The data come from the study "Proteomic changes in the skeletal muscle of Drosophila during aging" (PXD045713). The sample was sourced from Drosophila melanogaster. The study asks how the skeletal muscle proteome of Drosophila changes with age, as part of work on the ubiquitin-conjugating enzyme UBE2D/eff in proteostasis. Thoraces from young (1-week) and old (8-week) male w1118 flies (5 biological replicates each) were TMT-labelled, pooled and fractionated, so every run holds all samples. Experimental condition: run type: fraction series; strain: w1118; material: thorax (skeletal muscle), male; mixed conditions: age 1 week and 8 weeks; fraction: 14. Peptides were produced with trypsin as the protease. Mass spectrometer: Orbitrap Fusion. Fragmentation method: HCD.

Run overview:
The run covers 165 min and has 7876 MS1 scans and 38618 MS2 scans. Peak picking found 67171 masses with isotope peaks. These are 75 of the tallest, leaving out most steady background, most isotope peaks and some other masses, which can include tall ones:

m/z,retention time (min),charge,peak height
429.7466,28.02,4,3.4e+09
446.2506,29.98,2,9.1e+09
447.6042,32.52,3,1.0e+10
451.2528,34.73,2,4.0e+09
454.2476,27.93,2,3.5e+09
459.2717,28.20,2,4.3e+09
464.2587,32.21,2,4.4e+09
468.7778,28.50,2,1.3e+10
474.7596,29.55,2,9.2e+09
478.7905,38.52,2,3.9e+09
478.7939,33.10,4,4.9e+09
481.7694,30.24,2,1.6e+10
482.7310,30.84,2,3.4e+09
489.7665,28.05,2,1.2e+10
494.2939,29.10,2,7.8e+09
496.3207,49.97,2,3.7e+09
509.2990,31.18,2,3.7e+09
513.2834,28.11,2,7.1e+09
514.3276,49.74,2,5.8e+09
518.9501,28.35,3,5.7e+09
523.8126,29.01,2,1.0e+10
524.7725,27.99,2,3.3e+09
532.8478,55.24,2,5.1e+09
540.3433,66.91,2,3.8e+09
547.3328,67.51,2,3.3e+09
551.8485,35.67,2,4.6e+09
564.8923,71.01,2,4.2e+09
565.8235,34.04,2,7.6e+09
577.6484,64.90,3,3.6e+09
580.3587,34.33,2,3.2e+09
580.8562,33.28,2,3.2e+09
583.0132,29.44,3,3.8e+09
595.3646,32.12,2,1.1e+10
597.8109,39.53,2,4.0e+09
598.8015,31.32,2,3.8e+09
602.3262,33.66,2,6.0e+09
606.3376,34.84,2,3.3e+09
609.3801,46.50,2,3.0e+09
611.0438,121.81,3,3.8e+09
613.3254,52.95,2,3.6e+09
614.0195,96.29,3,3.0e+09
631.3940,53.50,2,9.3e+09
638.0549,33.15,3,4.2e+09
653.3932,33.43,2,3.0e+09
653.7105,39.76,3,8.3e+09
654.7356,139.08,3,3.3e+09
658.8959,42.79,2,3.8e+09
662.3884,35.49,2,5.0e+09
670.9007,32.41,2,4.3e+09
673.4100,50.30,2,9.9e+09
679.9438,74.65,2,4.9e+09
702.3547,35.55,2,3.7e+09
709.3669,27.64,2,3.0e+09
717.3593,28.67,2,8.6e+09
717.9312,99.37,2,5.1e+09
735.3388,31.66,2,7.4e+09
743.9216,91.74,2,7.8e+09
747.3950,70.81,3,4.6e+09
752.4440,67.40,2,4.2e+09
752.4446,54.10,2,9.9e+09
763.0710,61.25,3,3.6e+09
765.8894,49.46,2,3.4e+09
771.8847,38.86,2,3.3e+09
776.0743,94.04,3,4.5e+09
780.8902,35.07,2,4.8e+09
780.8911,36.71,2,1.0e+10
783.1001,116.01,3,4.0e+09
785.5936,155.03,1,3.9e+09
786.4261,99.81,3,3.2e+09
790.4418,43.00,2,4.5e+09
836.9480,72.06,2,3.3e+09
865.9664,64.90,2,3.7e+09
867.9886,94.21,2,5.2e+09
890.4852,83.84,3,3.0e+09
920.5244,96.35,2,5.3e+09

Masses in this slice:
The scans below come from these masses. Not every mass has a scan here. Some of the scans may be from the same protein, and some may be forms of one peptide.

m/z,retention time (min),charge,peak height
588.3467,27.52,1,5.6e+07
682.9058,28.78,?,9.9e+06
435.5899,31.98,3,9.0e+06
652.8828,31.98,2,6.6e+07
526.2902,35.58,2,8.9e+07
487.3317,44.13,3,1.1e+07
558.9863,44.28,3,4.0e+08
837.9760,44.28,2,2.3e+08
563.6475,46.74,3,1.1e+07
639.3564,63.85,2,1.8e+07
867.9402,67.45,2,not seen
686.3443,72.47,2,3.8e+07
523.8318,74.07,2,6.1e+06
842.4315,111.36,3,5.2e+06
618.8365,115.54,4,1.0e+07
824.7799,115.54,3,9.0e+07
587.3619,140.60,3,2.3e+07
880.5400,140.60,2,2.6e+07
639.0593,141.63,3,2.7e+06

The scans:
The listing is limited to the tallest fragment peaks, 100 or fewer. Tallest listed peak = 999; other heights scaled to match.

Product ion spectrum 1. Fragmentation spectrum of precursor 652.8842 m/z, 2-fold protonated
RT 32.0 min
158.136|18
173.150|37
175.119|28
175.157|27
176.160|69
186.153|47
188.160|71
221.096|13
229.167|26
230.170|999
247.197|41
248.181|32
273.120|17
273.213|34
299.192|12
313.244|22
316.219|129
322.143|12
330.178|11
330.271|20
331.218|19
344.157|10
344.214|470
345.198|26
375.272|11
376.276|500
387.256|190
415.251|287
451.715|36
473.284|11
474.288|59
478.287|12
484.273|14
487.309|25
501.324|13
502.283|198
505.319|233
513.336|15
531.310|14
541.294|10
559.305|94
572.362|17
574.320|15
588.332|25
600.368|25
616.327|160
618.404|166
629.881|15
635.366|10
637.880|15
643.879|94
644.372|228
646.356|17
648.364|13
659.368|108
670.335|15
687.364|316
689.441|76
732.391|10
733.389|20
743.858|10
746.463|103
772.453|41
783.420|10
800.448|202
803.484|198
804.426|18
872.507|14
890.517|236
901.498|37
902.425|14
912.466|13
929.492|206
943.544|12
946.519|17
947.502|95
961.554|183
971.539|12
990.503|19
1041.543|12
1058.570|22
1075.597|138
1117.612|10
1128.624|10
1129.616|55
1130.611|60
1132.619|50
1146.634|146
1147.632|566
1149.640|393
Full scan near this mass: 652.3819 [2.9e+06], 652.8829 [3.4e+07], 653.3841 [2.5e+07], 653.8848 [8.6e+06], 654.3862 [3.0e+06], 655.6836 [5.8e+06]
Proposed peptide: [TMT6plex]-NASGGALEK[TMT6plex] (0.99)
Assignments: 230.170 tag ion, 273.120 internal-ASGG, 316.219 a1+, 344.214 b1+, 376.276 y1+, 387.256 a2+, 415.251 b2+, 474.288 a3+, 484.273 b3-H2O+, 487.309 y2-H2O+, 502.283 b3+, 505.319 y2+, 531.310 a4+, 541.294 b4-H2O+, 559.305 b4+, 588.332 a5+, 616.327 b5+, 618.404 y3+, 643.879 parent-H2O++, 644.372 parent-NH3++, 659.368 a6+, 670.335 b6-NH3+, 687.364 b6+, 689.441 y4+, 746.463 y5+, 772.453 a7+, 783.420 b7-NH3+, 800.448 b7+, 803.484 y6+, 872.507 y7-H2O+, 890.517 y7+, 901.498 a8+, 912.466 b8-NH3+, 929.492 b8+, 943.544 y8-H2O+, 961.554 y8+

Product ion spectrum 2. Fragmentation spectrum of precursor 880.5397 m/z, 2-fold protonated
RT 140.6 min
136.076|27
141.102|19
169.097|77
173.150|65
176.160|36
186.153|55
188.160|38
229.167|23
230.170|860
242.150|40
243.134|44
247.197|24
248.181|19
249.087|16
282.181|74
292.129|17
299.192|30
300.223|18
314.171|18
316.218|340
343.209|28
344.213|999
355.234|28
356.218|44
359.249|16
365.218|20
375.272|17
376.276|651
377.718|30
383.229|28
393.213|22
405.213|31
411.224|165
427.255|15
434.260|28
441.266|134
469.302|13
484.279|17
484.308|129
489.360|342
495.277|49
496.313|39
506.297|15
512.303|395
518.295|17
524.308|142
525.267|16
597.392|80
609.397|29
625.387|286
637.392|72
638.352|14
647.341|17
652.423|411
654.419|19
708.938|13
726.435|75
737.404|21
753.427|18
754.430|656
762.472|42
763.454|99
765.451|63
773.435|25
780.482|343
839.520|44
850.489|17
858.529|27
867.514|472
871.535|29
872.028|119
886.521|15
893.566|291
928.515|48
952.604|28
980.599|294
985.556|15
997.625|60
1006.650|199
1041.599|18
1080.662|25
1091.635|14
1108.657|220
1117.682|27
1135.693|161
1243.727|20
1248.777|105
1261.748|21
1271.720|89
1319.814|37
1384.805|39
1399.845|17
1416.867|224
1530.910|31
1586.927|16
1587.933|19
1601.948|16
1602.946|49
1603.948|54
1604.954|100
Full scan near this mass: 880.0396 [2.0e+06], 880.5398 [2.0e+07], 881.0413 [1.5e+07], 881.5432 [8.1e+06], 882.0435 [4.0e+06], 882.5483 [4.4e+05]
Proposed peptide: [TMT6plex]-NPALELLQYIK[TMT6plex] (0.99)
Assignments: 136.076 immonium Y, 141.102 internal-PA-CO, 169.097 internal-PA, 230.170 tag ion, 242.150 internal-LQ, 243.134 internal-LE, 282.181 internal-PAL, 292.129 internal-QY, 314.171 internal-ALE, 316.218 a1+, 344.213 b1+, 355.234 internal-LLQ, 356.218 internal-LEL, 359.249 y1-NH3+, 376.276 y1+, 405.213 internal-LQY, 411.224 internal-PALE, 427.255 internal-ALEL, 441.266 b2+, 469.302 internal-LELL, 484.279 internal-ELLQ, 484.308 a3+, 489.360 y2+, 495.277 b3-NH3+, 512.303 b3+, 518.295 internal-LLQY, 524.308 internal-PALEL, 597.392 a4+, 625.387 b4+, 637.392 internal-PALELL, 652.423 y3+, 708.938 y10++, 726.435 a5+, 737.404 b5-NH3+, 754.430 b5+, 762.472 y4-H2O+, 763.454 y4-NH3+, 780.482 y4+, 839.520 a6+, 850.489 b6-NH3+, 867.514 b6+, 871.535 parent-H2O++, 872.028 parent-NH3++, 893.566 y5+, 952.604 a7+, 980.599 b7+, 1006.650 y6+, 1080.662 a8+, 1091.635 b8-NH3+, 1108.657 b8+, 1117.682 y7-H2O+, 1135.693 y7+, 1243.727 a9+, 1248.777 y8+, 1271.720 b9+, 1319.814 y9+, 1384.805 b10+, 1399.845 y10-NH3+, 1416.867 y10+

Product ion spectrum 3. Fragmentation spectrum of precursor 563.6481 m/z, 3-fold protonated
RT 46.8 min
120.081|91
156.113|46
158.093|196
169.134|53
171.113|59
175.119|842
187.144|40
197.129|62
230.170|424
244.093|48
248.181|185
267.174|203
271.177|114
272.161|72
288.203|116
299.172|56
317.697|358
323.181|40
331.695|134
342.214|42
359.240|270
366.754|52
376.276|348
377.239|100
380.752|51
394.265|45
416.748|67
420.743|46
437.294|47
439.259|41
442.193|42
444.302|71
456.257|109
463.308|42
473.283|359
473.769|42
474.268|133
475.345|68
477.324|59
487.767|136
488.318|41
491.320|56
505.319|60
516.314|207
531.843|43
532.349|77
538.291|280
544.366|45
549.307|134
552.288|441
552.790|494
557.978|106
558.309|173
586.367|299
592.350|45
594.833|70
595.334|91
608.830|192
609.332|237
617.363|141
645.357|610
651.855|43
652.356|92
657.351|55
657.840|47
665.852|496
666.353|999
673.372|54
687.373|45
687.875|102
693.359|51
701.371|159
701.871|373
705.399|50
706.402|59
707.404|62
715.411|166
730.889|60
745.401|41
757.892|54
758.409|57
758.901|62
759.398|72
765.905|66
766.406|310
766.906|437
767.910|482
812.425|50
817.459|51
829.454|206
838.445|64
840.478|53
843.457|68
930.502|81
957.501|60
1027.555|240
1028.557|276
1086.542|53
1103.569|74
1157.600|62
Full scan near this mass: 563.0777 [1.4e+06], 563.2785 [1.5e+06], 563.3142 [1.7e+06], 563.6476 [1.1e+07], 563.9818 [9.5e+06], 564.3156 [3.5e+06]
Proposed peptide: [TMT6plex]-FREPTNEINALR (0.99)
Assignments: 120.081 immonium F, 158.093 y1-NH3+, 175.119 y1+, 230.170 tag ion, 244.093 internal-NE, 267.174 b2++, 271.177 y2-NH3+, 288.203 y2+, 299.172 internal-INA, 323.181 b3-NH3++, 331.695 b3++, 342.214 y3-NH3+, 359.240 y3+, 377.239 b1+, 442.193 internal-EPTN, 456.257 y4-NH3+, 473.283 y4+, 487.767 b6++, 516.314 b2-NH3+, 552.288 b7++, 552.790 b7++ isotope, 557.978 parent-NH3+++, 558.309 parent-NH3+++ isotope, 586.367 y5+, 608.830 b8++, 609.332 b8++ isotope, 645.357 b3-NH3+, 665.852 b9++, 701.371 b10++, 715.411 y6+, 812.425 y7-NH3+, 829.454 y7+, 843.457 b5-NH3+, 930.502 y8+, 957.501 b6-NH3+, 1027.555 y9+, 1028.557 y9+ isotope, 1086.542 b7-NH3+, 1103.569 b7+

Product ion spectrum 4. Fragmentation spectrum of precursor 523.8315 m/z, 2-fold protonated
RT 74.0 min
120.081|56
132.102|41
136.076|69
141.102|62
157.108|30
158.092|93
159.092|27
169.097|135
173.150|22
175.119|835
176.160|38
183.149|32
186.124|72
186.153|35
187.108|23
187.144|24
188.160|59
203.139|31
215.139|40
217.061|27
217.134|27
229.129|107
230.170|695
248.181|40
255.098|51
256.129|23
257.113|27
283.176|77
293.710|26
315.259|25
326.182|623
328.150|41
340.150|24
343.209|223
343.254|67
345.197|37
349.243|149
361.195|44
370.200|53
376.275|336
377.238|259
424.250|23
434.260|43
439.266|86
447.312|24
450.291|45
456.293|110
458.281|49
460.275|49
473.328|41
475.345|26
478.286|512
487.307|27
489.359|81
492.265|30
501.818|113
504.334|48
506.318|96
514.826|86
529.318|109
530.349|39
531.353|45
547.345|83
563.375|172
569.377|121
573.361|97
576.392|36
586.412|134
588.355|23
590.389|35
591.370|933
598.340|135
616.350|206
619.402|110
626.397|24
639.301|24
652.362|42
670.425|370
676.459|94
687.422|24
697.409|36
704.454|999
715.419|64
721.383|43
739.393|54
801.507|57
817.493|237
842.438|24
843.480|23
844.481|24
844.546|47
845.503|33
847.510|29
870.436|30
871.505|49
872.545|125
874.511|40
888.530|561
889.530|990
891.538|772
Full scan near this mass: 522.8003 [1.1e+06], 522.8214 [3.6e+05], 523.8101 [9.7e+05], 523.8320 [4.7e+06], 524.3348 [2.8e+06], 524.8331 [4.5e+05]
Proposed peptide: [TMT6plex]-FTILPAR (0.99)
Assignments: 120.081 immonium F, 141.102 internal-PA-CO, 157.108 y1-H2O+, 158.092 y1-NH3+, 169.097 internal-PA, 175.119 y1+, 187.144 internal-TI-CO, 215.139 internal-TI, 229.129 y2-NH3+, 230.170 tag ion, 326.182 y3-NH3+, 343.209 y3+, 349.243 a1+, 377.238 b1+, 439.266 y4-NH3+, 450.291 a2+, 456.293 y4+, 460.275 b2-H2O+, 478.286 b2+, 514.826 parent-H2O++, 563.375 a3+, 569.377 y5+, 573.361 b3-H2O+, 591.370 b3+, 670.425 y6+, 676.459 a4+, 704.454 b4+, 801.507 b5+, 844.546 a6+, 872.545 b6+

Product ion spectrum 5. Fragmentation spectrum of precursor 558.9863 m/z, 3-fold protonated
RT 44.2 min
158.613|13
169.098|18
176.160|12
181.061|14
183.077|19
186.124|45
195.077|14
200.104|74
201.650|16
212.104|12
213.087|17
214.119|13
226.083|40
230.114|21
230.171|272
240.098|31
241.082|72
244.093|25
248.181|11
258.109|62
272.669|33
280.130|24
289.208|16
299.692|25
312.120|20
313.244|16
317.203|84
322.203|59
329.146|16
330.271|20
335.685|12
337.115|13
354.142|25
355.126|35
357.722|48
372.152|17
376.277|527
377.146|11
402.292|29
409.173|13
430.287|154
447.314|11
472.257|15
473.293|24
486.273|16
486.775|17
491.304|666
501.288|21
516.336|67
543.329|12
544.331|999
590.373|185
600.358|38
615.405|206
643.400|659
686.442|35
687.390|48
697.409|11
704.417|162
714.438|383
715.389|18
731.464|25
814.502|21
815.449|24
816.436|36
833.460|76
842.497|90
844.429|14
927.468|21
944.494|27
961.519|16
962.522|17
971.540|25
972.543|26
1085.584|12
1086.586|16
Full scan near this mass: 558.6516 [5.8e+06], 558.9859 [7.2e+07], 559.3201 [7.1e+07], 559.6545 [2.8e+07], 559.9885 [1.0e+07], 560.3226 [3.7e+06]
Proposed peptide: [TMT6plex]-SLNVAQENVDK[TMT6plex] (0.99)
Assignments: 186.124 internal-NV-CO, 200.104 internal-AQ, 214.119 internal-NV, 226.083 internal-EN-H2O, 230.114 internal-QE-CO, 230.171 tag ion, 240.098 internal-QE-H2O, 244.093 internal-EN, 258.109 internal-QE, 289.208 a1+, 317.203 b1+, 329.146 internal-AQE, 354.142 internal-QEN-H2O, 372.152 internal-QEN, 376.277 y1+, 402.292 a2+, 430.287 b2+, 472.257 y6-H2O++, 473.293 y2-H2O+, 491.304 y2+, 516.336 a3+, 544.331 b3+, 590.373 y3+, 615.405 a4+, 643.400 b4+, 686.442 a5+, 687.390 y4-NH3+, 697.409 b5-NH3+, 704.417 y4+, 714.438 b5+, 814.502 a6+, 815.449 y5-H2O+, 816.436 y5-NH3+, 833.460 y5+, 842.497 b6+, 944.494 y6-NH3+, 961.519 y6+, 962.522 y6+ isotope, 971.540 b7+, 972.543 b7+ isotope, 1085.584 b8+, 1086.586 b8+ isotope

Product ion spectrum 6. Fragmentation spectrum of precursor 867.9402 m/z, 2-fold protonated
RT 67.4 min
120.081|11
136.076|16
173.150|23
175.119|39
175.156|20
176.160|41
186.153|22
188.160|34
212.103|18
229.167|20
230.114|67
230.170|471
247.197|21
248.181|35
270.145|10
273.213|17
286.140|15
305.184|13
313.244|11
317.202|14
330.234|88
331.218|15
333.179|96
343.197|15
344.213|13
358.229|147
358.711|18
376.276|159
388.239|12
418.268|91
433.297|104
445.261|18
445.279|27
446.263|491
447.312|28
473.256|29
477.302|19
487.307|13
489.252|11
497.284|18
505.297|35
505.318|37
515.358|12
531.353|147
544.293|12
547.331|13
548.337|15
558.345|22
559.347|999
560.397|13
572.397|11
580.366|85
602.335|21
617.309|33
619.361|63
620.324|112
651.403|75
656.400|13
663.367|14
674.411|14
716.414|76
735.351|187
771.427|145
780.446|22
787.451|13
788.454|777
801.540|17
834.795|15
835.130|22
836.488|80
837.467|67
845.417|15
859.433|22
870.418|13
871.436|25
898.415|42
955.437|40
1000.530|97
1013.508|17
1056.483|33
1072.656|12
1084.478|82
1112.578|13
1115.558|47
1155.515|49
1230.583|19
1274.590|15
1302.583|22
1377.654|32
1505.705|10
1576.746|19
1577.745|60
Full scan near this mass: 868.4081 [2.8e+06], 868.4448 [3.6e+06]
Proposed peptide: [TMT6plex]-QFDDYGEAFGK[TMT6plex] (0.99)
Assignments: 120.081 immonium F, 136.076 immonium Y, 230.170 tag ion, 330.234 a1+, 358.229 b1+, 376.276 y1+, 433.297 y2+, 477.302 a2+, 505.297 b2+, 580.366 y3+, 620.324 b3+, 651.403 y4+, 735.351 b4+, 780.446 y5+, 837.467 y6+, 859.433 parent-NH3++, 870.418 a5+, 898.415 b5+, 955.437 b6+, 1000.530 y7+, 1056.483 a7+, 1084.478 b7+, 1115.558 y8+, 1155.515 b8+, 1230.583 y9+, 1274.590 a9+, 1302.583 b9+, 1377.654 y10+

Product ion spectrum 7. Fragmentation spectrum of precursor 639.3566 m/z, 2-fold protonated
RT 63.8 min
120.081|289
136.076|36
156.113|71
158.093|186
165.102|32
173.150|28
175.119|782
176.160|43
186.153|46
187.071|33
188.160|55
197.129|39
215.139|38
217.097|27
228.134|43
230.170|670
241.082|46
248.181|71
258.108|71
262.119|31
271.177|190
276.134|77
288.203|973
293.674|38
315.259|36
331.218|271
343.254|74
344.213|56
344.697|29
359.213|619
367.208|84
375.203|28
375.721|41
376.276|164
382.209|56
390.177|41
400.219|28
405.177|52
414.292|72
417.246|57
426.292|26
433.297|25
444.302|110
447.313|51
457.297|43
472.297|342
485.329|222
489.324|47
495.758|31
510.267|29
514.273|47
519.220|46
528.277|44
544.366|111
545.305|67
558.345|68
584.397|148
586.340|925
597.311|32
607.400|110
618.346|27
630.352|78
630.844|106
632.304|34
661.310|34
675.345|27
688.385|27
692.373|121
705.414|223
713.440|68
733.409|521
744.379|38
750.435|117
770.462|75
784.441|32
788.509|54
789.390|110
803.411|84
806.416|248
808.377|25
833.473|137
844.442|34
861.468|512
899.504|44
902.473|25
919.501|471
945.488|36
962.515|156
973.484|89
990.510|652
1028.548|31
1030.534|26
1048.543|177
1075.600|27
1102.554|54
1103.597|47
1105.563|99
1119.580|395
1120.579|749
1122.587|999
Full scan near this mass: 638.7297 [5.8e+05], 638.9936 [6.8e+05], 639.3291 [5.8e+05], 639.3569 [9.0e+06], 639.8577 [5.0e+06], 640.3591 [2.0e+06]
Proposed peptide: [TMT6plex]-EINFQELR (0.99)
Assignments: 120.081 immonium F, 158.093 y1-NH3+, 175.119 y1+, 228.134 internal-IN, 230.170 tag ion, 258.108 internal-QE, 262.119 internal-NF, 271.177 y2-NH3+, 276.134 internal-FQ, 288.203 y2+, 331.218 a1+, 359.213 b1+, 375.203 internal-INF, 390.177 internal-NFQ, 400.219 y3-NH3+, 405.177 internal-FQE, 417.246 y3+, 444.302 a2+, 472.297 b2+, 519.220 internal-NFQE, 528.277 y4-NH3+, 545.305 y4+, 558.345 a3+, 586.340 b3+, 630.352 parent-H2O++, 630.844 parent-NH3++, 675.345 y5-NH3+, 692.373 y5+, 705.414 a4+, 733.409 b4+, 789.390 y6-NH3+, 806.416 y6+, 833.473 a5+, 844.442 b5-NH3+, 861.468 b5+, 902.473 y7-NH3+, 919.501 y7+, 962.515 a6+, 973.484 b6-NH3+, 990.510 b6+, 1075.600 a7+, 1103.597 b7+

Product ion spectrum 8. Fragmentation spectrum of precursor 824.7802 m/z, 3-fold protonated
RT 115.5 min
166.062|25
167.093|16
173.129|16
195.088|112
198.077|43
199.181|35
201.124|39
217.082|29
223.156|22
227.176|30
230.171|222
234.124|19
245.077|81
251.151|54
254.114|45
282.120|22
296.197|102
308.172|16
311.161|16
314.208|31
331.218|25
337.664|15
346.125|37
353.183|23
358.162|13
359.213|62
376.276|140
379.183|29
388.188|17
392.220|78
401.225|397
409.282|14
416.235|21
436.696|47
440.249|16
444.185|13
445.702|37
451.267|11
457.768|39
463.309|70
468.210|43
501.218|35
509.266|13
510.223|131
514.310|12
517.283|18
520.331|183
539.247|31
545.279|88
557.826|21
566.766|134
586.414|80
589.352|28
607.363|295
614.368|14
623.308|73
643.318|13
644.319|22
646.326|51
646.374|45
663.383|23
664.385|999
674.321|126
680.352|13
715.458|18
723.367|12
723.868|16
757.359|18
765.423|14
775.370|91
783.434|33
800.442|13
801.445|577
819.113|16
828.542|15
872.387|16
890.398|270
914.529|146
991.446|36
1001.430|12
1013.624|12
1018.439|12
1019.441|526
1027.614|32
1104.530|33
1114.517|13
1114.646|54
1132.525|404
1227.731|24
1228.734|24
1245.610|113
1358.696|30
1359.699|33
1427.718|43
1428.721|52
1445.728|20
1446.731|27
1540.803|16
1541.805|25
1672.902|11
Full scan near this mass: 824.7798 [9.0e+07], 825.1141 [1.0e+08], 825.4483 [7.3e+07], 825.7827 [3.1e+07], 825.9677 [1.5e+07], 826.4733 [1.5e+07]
Proposed peptide: [TMT6plex]-EGEETDELILSLIHGSGSK[TMT6plex] (0.99)
Assignments: 167.093 internal-HG-CO, 173.129 internal-LS-CO, 195.088 internal-HG, 199.181 internal-LI-CO, 201.124 internal-LS, 217.082 internal-TD, 223.156 y2-H2O++, 227.176 internal-LI, 230.171 tag ion, 245.077 internal-DE, 251.151 internal-IH, 282.120 internal-HGS, 296.197 internal-ILS-H2O, 308.172 internal-IHG, 314.208 internal-ILS, 331.218 a1+, 346.125 internal-ETD, 358.162 internal-DEL, 359.213 b1+, 376.276 y1+, 392.220 y6-H2O++, 401.225 y6++, 416.235 b2+, 451.267 internal-SLIH, 457.768 y7++, 463.309 y2+, 514.310 y8++, 517.283 a3+, 520.331 y3+, 545.279 b3+, 557.826 y9++, 589.352 y4-H2O+, 607.363 y4+, 614.368 y10++, 646.326 a4+, 646.374 y5-H2O+, 664.385 y5+, 674.321 b4+, 757.359 b5-H2O+, 775.370 b5+, 783.434 y6-H2O+, 801.445 y6+, 819.113 parent-NH3+++, 872.387 b6-H2O+, 890.398 b6+, 914.529 y7+, 991.446 a7+, 1001.430 b7-H2O+, 1019.441 b7+, 1027.614 y8+, 1104.530 a8+, 1114.517 b8-H2O+, 1114.646 y9+, 1132.525 b8+, 1227.731 y10+, 1228.734 y10+ isotope, 1245.610 b9+, 1358.696 b10+, 1359.699 b10+ isotope, 1427.718 b11-H2O+, 1428.721 b11-H2O+ isotope, 1445.728 b11+, 1446.731 b11+ isotope, 1540.803 b12-H2O+, 1541.805 b12-H2O+ isotope

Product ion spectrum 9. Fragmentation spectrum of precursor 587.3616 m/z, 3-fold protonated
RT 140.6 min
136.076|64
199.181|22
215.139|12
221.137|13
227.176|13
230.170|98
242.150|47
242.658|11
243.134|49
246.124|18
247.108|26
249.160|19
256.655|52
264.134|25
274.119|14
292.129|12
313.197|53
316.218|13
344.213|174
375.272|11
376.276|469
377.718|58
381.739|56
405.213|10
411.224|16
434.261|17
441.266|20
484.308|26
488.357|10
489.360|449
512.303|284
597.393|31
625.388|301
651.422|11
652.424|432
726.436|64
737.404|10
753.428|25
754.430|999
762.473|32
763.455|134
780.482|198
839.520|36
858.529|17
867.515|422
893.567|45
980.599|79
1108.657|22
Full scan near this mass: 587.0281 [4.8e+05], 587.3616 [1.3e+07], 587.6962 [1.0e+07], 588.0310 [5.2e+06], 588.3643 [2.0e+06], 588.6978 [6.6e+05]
Same neutral mass as scan 2, in a different charge state and at about the same time. Shared peaks include that scan's b6+, b7+, b8+, y1+, y2+, y3+, y4+ and y5+.
Proposed peptide: [TMT6plex]-NPALELLQYIK[TMT6plex] (0.99)
Assignments: 136.076 immonium Y, 199.181 internal-LL-CO, 215.139 internal-LE-CO, 227.176 internal-LL, 230.170 tag ion, 242.150 internal-LQ, 243.134 internal-LE, 264.134 internal-QY-CO, 292.129 internal-QY, 316.218 a1+, 344.213 b1+, 376.276 y1+, 405.213 internal-LQY, 411.224 internal-PALE, 441.266 b2+, 484.308 a3+, 489.360 y2+, 512.303 b3+, 597.393 a4+, 625.388 b4+, 652.424 y3+, 726.436 a5+, 737.404 b5-NH3+, 754.430 b5+, 762.473 y4-H2O+, 763.455 y4-NH3+, 780.482 y4+, 839.520 a6+, 867.515 b6+, 893.567 y5+, 980.599 b7+, 1108.657 b8+

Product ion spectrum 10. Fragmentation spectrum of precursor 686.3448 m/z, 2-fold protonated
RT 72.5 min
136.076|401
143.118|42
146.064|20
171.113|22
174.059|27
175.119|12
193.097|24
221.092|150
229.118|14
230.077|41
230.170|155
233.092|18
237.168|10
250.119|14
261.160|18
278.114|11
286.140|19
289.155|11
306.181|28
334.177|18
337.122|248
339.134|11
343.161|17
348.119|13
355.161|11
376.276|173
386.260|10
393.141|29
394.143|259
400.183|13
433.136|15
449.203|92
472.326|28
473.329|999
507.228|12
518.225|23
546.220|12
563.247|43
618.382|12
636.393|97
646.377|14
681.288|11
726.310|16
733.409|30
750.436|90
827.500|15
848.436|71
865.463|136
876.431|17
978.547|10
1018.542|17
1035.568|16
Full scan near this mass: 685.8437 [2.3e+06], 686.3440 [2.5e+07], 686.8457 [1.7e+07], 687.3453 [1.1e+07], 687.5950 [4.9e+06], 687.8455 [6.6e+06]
Proposed peptide: [Acetyl]-MYGIDNYPK[TMT6plex] (0.99)
Assignments: 136.076 immonium Y, 143.118 internal-GI-CO, 146.064 a1+, 171.113 internal-GI, 174.059 b1+, 193.097 internal-YG-CO, 221.092 internal-YG, 229.118 internal-ID, 230.077 internal-DN, 230.170 tag ion, 250.119 internal-NY-CO, 278.114 internal-NY, 286.140 internal-GID, 334.177 internal-YGI, 337.122 b2+, 343.161 internal-IDN, 376.276 y1+, 393.141 internal-DNY, 394.143 b3+, 400.183 internal-GIDN, 449.203 internal-YGID, 473.329 y2+, 507.228 b4+, 618.382 y3-H2O+, 636.393 y3+, 733.409 y4-NH3+, 750.436 y4+, 848.436 y5-NH3+, 865.463 y5+, 978.547 y6+, 1018.542 y7-NH3+, 1035.568 y7+

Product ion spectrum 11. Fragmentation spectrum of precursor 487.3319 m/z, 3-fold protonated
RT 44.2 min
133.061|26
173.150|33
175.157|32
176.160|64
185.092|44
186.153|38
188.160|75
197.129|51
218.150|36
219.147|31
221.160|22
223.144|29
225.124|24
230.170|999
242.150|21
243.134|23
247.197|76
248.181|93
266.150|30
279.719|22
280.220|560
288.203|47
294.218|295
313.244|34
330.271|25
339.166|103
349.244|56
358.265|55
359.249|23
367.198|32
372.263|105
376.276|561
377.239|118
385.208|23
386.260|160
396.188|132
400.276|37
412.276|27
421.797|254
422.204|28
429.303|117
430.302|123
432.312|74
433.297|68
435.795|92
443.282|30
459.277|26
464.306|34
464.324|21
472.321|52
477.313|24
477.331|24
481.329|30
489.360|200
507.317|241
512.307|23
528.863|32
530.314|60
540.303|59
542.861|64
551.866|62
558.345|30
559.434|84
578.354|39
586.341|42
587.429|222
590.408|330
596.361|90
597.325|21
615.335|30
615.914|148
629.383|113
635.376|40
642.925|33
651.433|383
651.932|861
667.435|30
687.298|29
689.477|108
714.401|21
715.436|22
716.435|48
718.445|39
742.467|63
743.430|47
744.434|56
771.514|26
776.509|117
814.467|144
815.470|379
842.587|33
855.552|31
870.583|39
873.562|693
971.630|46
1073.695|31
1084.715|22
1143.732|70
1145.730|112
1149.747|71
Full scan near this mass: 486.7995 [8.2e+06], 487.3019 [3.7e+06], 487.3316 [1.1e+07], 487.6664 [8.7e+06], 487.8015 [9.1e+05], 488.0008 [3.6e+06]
Proposed peptide: [TMT6plex]-K[TMT6plex]PSVTLK[TMT6plex] (0.90)
Assignments: 230.170 tag ion, 294.218 b1++, 358.265 y1-H2O+, 359.249 y1-NH3+, 376.276 y1+, 385.208 internal-PSVT, 386.260 b3++, 435.795 b4++, 477.313 b5-H2O++, 481.329 parent-H2O+++, 489.360 y2+, 542.861 b6++, 559.434 a1+, 587.429 b1+, 590.408 y3+, 689.477 y4+, 771.514 b3+, 776.509 y5+, 842.587 a4+, 855.552 y6-H2O+, 870.583 b4+, 873.562 y6+, 971.630 b5+, 1084.715 b6+

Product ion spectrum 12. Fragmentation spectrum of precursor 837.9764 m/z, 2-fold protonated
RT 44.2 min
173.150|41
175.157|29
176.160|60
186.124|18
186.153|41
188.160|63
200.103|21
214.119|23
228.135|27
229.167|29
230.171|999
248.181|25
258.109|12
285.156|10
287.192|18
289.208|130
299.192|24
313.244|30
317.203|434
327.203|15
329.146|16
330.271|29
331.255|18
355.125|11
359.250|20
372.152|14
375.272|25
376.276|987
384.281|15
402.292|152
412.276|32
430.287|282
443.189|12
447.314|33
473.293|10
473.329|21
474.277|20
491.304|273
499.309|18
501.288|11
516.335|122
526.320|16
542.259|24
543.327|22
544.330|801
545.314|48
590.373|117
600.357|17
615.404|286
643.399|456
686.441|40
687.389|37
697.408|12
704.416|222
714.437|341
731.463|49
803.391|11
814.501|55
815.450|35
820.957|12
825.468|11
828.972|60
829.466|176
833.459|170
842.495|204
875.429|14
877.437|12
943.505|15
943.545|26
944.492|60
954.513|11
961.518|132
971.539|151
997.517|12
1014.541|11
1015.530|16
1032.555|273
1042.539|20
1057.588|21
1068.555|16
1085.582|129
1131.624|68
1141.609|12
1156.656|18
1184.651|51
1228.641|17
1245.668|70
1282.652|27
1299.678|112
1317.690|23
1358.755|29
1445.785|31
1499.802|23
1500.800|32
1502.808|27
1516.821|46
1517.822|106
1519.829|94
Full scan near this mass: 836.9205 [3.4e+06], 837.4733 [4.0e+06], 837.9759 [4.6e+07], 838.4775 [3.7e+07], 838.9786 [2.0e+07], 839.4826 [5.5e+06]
The same neutral mass as scan 5, at another charge and at about the same time. Recurring here: scan 5's b7+, b8+, y1+, y2+, y3+, y4+, y5+ and y6+.
Proposed peptide: [TMT6plex]-SLNVAQENVDK[TMT6plex] (0.99)
Assignments: 186.124 internal-NV-CO, 200.103 internal-AQ, 214.119 internal-NV, 228.135 internal-LN, 230.171 tag ion, 258.109 internal-QE, 285.156 internal-NVA, 289.208 a1+, 317.203 b1+, 327.203 internal-LNV, 329.146 internal-AQE, 359.250 y1-NH3+, 372.152 internal-QEN, 376.276 y1+, 402.292 a2+, 412.276 b2-H2O+, 430.287 b2+, 443.189 internal-AQEN, 473.293 y2-H2O+, 474.277 y2-NH3+, 491.304 y2+, 516.335 a3+, 526.320 b3-H2O+, 544.330 b3+, 590.373 y3+, 615.404 a4+, 643.399 b4+, 686.441 a5+, 687.389 y4-NH3+, 697.408 b5-NH3+, 704.416 y4+, 714.437 b5+, 814.501 a6+, 815.450 y5-H2O+, 825.468 b6-NH3+, 828.972 parent-H2O++, 829.466 parent-NH3++, 833.459 y5+, 842.495 b6+, 943.505 y6-H2O+, 943.545 a7+, 944.492 y6-NH3+, 954.513 b7-NH3+, 961.518 y6+, 971.539 b7+, 1014.541 y7-H2O+, 1015.530 y7-NH3+, 1032.555 y7+, 1057.588 a8+, 1068.555 b8-NH3+, 1085.582 b8+, 1131.624 y8+, 1156.656 a9+, 1184.651 b9+, 1228.641 y9-NH3+, 1245.668 y9+, 1282.652 b10-NH3+, 1299.678 b10+, 1358.755 y10+

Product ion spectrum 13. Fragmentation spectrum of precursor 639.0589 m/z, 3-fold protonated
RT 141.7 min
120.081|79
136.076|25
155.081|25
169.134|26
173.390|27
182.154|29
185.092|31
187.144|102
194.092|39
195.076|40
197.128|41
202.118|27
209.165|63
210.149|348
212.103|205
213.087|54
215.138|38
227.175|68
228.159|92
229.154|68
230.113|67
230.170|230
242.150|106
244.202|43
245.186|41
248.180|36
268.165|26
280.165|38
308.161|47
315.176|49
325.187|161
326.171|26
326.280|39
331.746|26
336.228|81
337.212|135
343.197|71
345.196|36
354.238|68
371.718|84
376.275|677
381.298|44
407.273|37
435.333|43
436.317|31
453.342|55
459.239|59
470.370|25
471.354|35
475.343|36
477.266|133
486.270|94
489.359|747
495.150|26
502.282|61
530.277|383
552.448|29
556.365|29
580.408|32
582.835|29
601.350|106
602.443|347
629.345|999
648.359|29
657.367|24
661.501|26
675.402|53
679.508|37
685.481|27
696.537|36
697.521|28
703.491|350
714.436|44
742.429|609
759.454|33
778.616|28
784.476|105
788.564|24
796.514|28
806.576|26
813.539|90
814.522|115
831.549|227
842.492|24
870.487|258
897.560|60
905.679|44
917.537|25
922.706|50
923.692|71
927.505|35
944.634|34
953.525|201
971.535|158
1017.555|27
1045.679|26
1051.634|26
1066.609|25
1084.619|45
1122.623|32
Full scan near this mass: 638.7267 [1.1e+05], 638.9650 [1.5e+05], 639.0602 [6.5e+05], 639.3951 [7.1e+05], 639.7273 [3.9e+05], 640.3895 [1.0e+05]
Proposed peptide: [TMT6plex]-DNAVIQTLQTLLK[TMT6plex] (0.99)
Assignments: 187.144 internal-TL-CO, 197.128 internal-TL-H2O, 202.118 internal-QT-CO, 212.103 internal-QT-H2O, 215.138 internal-TL, 227.175 internal-LL, 230.113 internal-QT, 230.170 tag ion, 242.150 internal-IQ, 245.186 y2++, 325.187 internal-IQT-H2O, 343.197 internal-IQT, 345.196 b1+, 376.275 y1+, 407.273 y5-H2O++, 459.239 b2+, 489.359 y2+, 502.282 a3+, 530.277 b3+, 601.350 a4+, 602.443 y3+, 629.345 b4+, 685.481 y4-H2O+, 703.491 y4+, 714.436 a5+, 742.429 b5+, 813.539 y5-H2O+, 814.522 y5-NH3+, 831.549 y5+, 842.492 a6+, 870.487 b6+, 944.634 y6+, 953.525 b7-H2O+, 971.535 b7+, 1045.679 y7+, 1066.609 b8-H2O+, 1084.619 b8+

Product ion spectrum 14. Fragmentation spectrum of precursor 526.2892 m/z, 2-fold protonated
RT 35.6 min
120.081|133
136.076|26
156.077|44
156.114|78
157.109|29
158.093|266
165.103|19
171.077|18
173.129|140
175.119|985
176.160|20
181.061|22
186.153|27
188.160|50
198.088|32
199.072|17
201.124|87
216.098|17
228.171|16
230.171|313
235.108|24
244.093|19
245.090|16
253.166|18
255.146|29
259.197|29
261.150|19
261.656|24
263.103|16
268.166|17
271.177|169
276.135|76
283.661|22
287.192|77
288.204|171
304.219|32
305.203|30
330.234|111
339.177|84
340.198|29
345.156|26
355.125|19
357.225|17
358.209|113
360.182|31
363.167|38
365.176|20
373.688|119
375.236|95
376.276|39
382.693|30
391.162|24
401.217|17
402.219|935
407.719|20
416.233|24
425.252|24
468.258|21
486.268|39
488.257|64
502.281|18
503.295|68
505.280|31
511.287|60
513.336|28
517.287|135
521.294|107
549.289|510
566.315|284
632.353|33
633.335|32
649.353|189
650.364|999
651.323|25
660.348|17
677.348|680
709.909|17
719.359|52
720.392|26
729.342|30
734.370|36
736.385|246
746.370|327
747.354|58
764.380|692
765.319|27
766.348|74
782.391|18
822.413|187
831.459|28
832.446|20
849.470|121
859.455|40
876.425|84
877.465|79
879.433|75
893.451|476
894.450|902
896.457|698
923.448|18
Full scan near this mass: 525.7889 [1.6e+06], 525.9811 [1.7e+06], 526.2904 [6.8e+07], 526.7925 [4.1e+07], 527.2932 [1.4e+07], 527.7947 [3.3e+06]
Proposed peptide: [TMT6plex]-GDFQSLR (0.99)
Assignments: 120.081 immonium F, 157.109 y1-H2O+, 158.093 y1-NH3+, 173.129 internal-SL-CO, 175.119 y1+, 198.088 internal-QS-H2O, 201.124 internal-SL, 216.098 internal-QS, 230.171 tag ion, 235.108 internal-DF-CO, 259.197 a1+, 263.103 internal-DF, 271.177 y2-NH3+, 276.135 internal-FQ, 287.192 b1+, 288.204 y2+, 345.156 internal-FQS-H2O, 357.225 y3-H2O+, 358.209 y3-NH3+, 363.167 internal-FQS, 375.236 y3+, 391.162 internal-DFQ, 402.219 b2+, 486.268 y4-NH3+, 503.295 y4+, 517.287 parent-H2O++, 521.294 a3+, 549.289 b3+, 632.353 y5-H2O+, 633.335 y5-NH3+, 649.353 a4+, 650.364 y5+, 677.348 b4+, 736.385 a5+, 746.370 b5-H2O+, 747.354 b5-NH3+, 764.380 b5+, 849.470 a6+, 859.455 b6-H2O+, 877.465 b6+

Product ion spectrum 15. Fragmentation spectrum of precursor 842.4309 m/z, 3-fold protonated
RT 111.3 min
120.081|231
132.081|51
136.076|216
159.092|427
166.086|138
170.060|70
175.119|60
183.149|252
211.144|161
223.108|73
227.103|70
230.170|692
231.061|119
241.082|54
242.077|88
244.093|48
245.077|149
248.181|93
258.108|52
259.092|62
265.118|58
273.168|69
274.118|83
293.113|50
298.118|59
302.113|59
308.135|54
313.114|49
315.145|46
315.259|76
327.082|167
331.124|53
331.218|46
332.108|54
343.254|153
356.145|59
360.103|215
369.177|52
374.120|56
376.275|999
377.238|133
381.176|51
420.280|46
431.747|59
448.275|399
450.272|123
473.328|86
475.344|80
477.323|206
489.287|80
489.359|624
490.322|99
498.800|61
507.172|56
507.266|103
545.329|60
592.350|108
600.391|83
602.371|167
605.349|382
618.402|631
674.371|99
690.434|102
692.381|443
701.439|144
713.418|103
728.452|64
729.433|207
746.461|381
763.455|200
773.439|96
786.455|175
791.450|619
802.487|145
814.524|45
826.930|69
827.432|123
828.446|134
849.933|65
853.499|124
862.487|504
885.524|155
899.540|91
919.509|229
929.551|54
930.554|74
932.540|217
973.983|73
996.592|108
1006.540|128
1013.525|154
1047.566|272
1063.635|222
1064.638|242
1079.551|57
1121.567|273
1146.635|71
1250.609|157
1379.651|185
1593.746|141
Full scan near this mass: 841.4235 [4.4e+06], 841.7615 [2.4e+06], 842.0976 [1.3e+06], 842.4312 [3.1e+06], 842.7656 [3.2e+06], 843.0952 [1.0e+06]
Proposed peptide: [TMT6plex]-LFDSVAGSDEEVDWQELK[TMT6plex] (0.99)
Assignments: 120.081 immonium F, 159.092 immonium W, 230.170 tag ion, 241.082 internal-EE-H2O, 245.077 internal-DE, 258.108 internal-QE, 259.092 internal-EE, 274.118 internal-DW-CO, 302.113 internal-DW, 315.145 internal-WQ, 315.259 a1+, 331.124 internal-AGSD, 332.108 internal-SDE, 343.254 b1+, 374.120 internal-DEE, 376.275 y1+, 489.359 y2+, 490.322 b2+, 600.391 y3-H2O+, 605.349 b3+, 618.402 y3+, 674.371 b4-H2O+, 692.381 b4+, 728.452 y4-H2O+, 729.433 y4-NH3+, 746.461 y4+, 763.455 a5+, 773.439 b5-H2O+, 791.450 b5+, 862.487 b6+, 919.509 b7+, 932.540 y5+, 1006.540 b8+, 1047.566 y6+, 1121.567 b9+, 1146.635 y7+, 1250.609 b10+, 1379.651 b11+, 1593.746 b13+

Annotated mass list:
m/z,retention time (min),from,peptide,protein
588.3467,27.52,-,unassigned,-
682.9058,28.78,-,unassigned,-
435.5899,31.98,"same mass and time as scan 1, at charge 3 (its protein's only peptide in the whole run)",[TMT6plex]-NASGGALEK[TMT6plex],MTOR-associated protein MEAK7 (Q9VM22) (rests on one peptide)
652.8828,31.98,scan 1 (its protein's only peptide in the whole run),[TMT6plex]-NASGGALEK[TMT6plex],MTOR-associated protein MEAK7 (Q9VM22) (rests on one peptide)
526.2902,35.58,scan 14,[TMT6plex]-GDFQSLR,CalpB
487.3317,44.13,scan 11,[TMT6plex]-K[TMT6plex]PSVTLK[TMT6plex],-
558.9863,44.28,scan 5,[TMT6plex]-SLNVAQENVDK[TMT6plex],CRAT
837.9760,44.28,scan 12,[TMT6plex]-SLNVAQENVDK[TMT6plex],CRAT
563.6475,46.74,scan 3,[TMT6plex]-FREPTNEINALR,COX4
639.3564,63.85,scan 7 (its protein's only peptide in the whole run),[TMT6plex]-EINFQELR,Alg12 (rests on one peptide)
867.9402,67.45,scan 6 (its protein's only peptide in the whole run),[TMT6plex]-QFDDYGEAFGK[TMT6plex],Ddx1 (rests on one peptide)
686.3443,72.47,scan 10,[Acetyl]-MYGIDNYPK[TMT6plex],CalpB
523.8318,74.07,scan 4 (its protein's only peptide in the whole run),[TMT6plex]-FTILPAR,Ptpmeg2 (rests on one peptide)
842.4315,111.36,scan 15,[TMT6plex]-LFDSVAGSDEEVDWQELK[TMT6plex],CalpB
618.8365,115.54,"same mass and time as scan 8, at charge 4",[TMT6plex]-EGEETDELILSLIHGSGSK[TMT6plex],CRAT
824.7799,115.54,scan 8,[TMT6plex]-EGEETDELILSLIHGSGSK[TMT6plex],CRAT
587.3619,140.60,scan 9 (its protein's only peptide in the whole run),[TMT6plex]-NPALELLQYIK[TMT6plex],mRpS29 (rests on one peptide)
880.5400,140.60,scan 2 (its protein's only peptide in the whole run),[TMT6plex]-NPALELLQYIK[TMT6plex],mRpS29 (rests on one peptide)
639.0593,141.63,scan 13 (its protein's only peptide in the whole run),[TMT6plex]-DNAVIQTLQTLLK[TMT6plex],mv (rests on one peptide)

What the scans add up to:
- Scans 5, 8 and 12: 2 peptides of Carnitine O-Acetyl-Transferase, isoform A (CRAT, Q9VI16). These scans cover residues 328-346 and 425-435 of its 662 residues.
- Scans 10, 14 and 15: 3 peptides of Calpain-B (CalpB, Q9VT65). These scans cover residues 1-9, 244-250 and 762-779 of its 925 residues.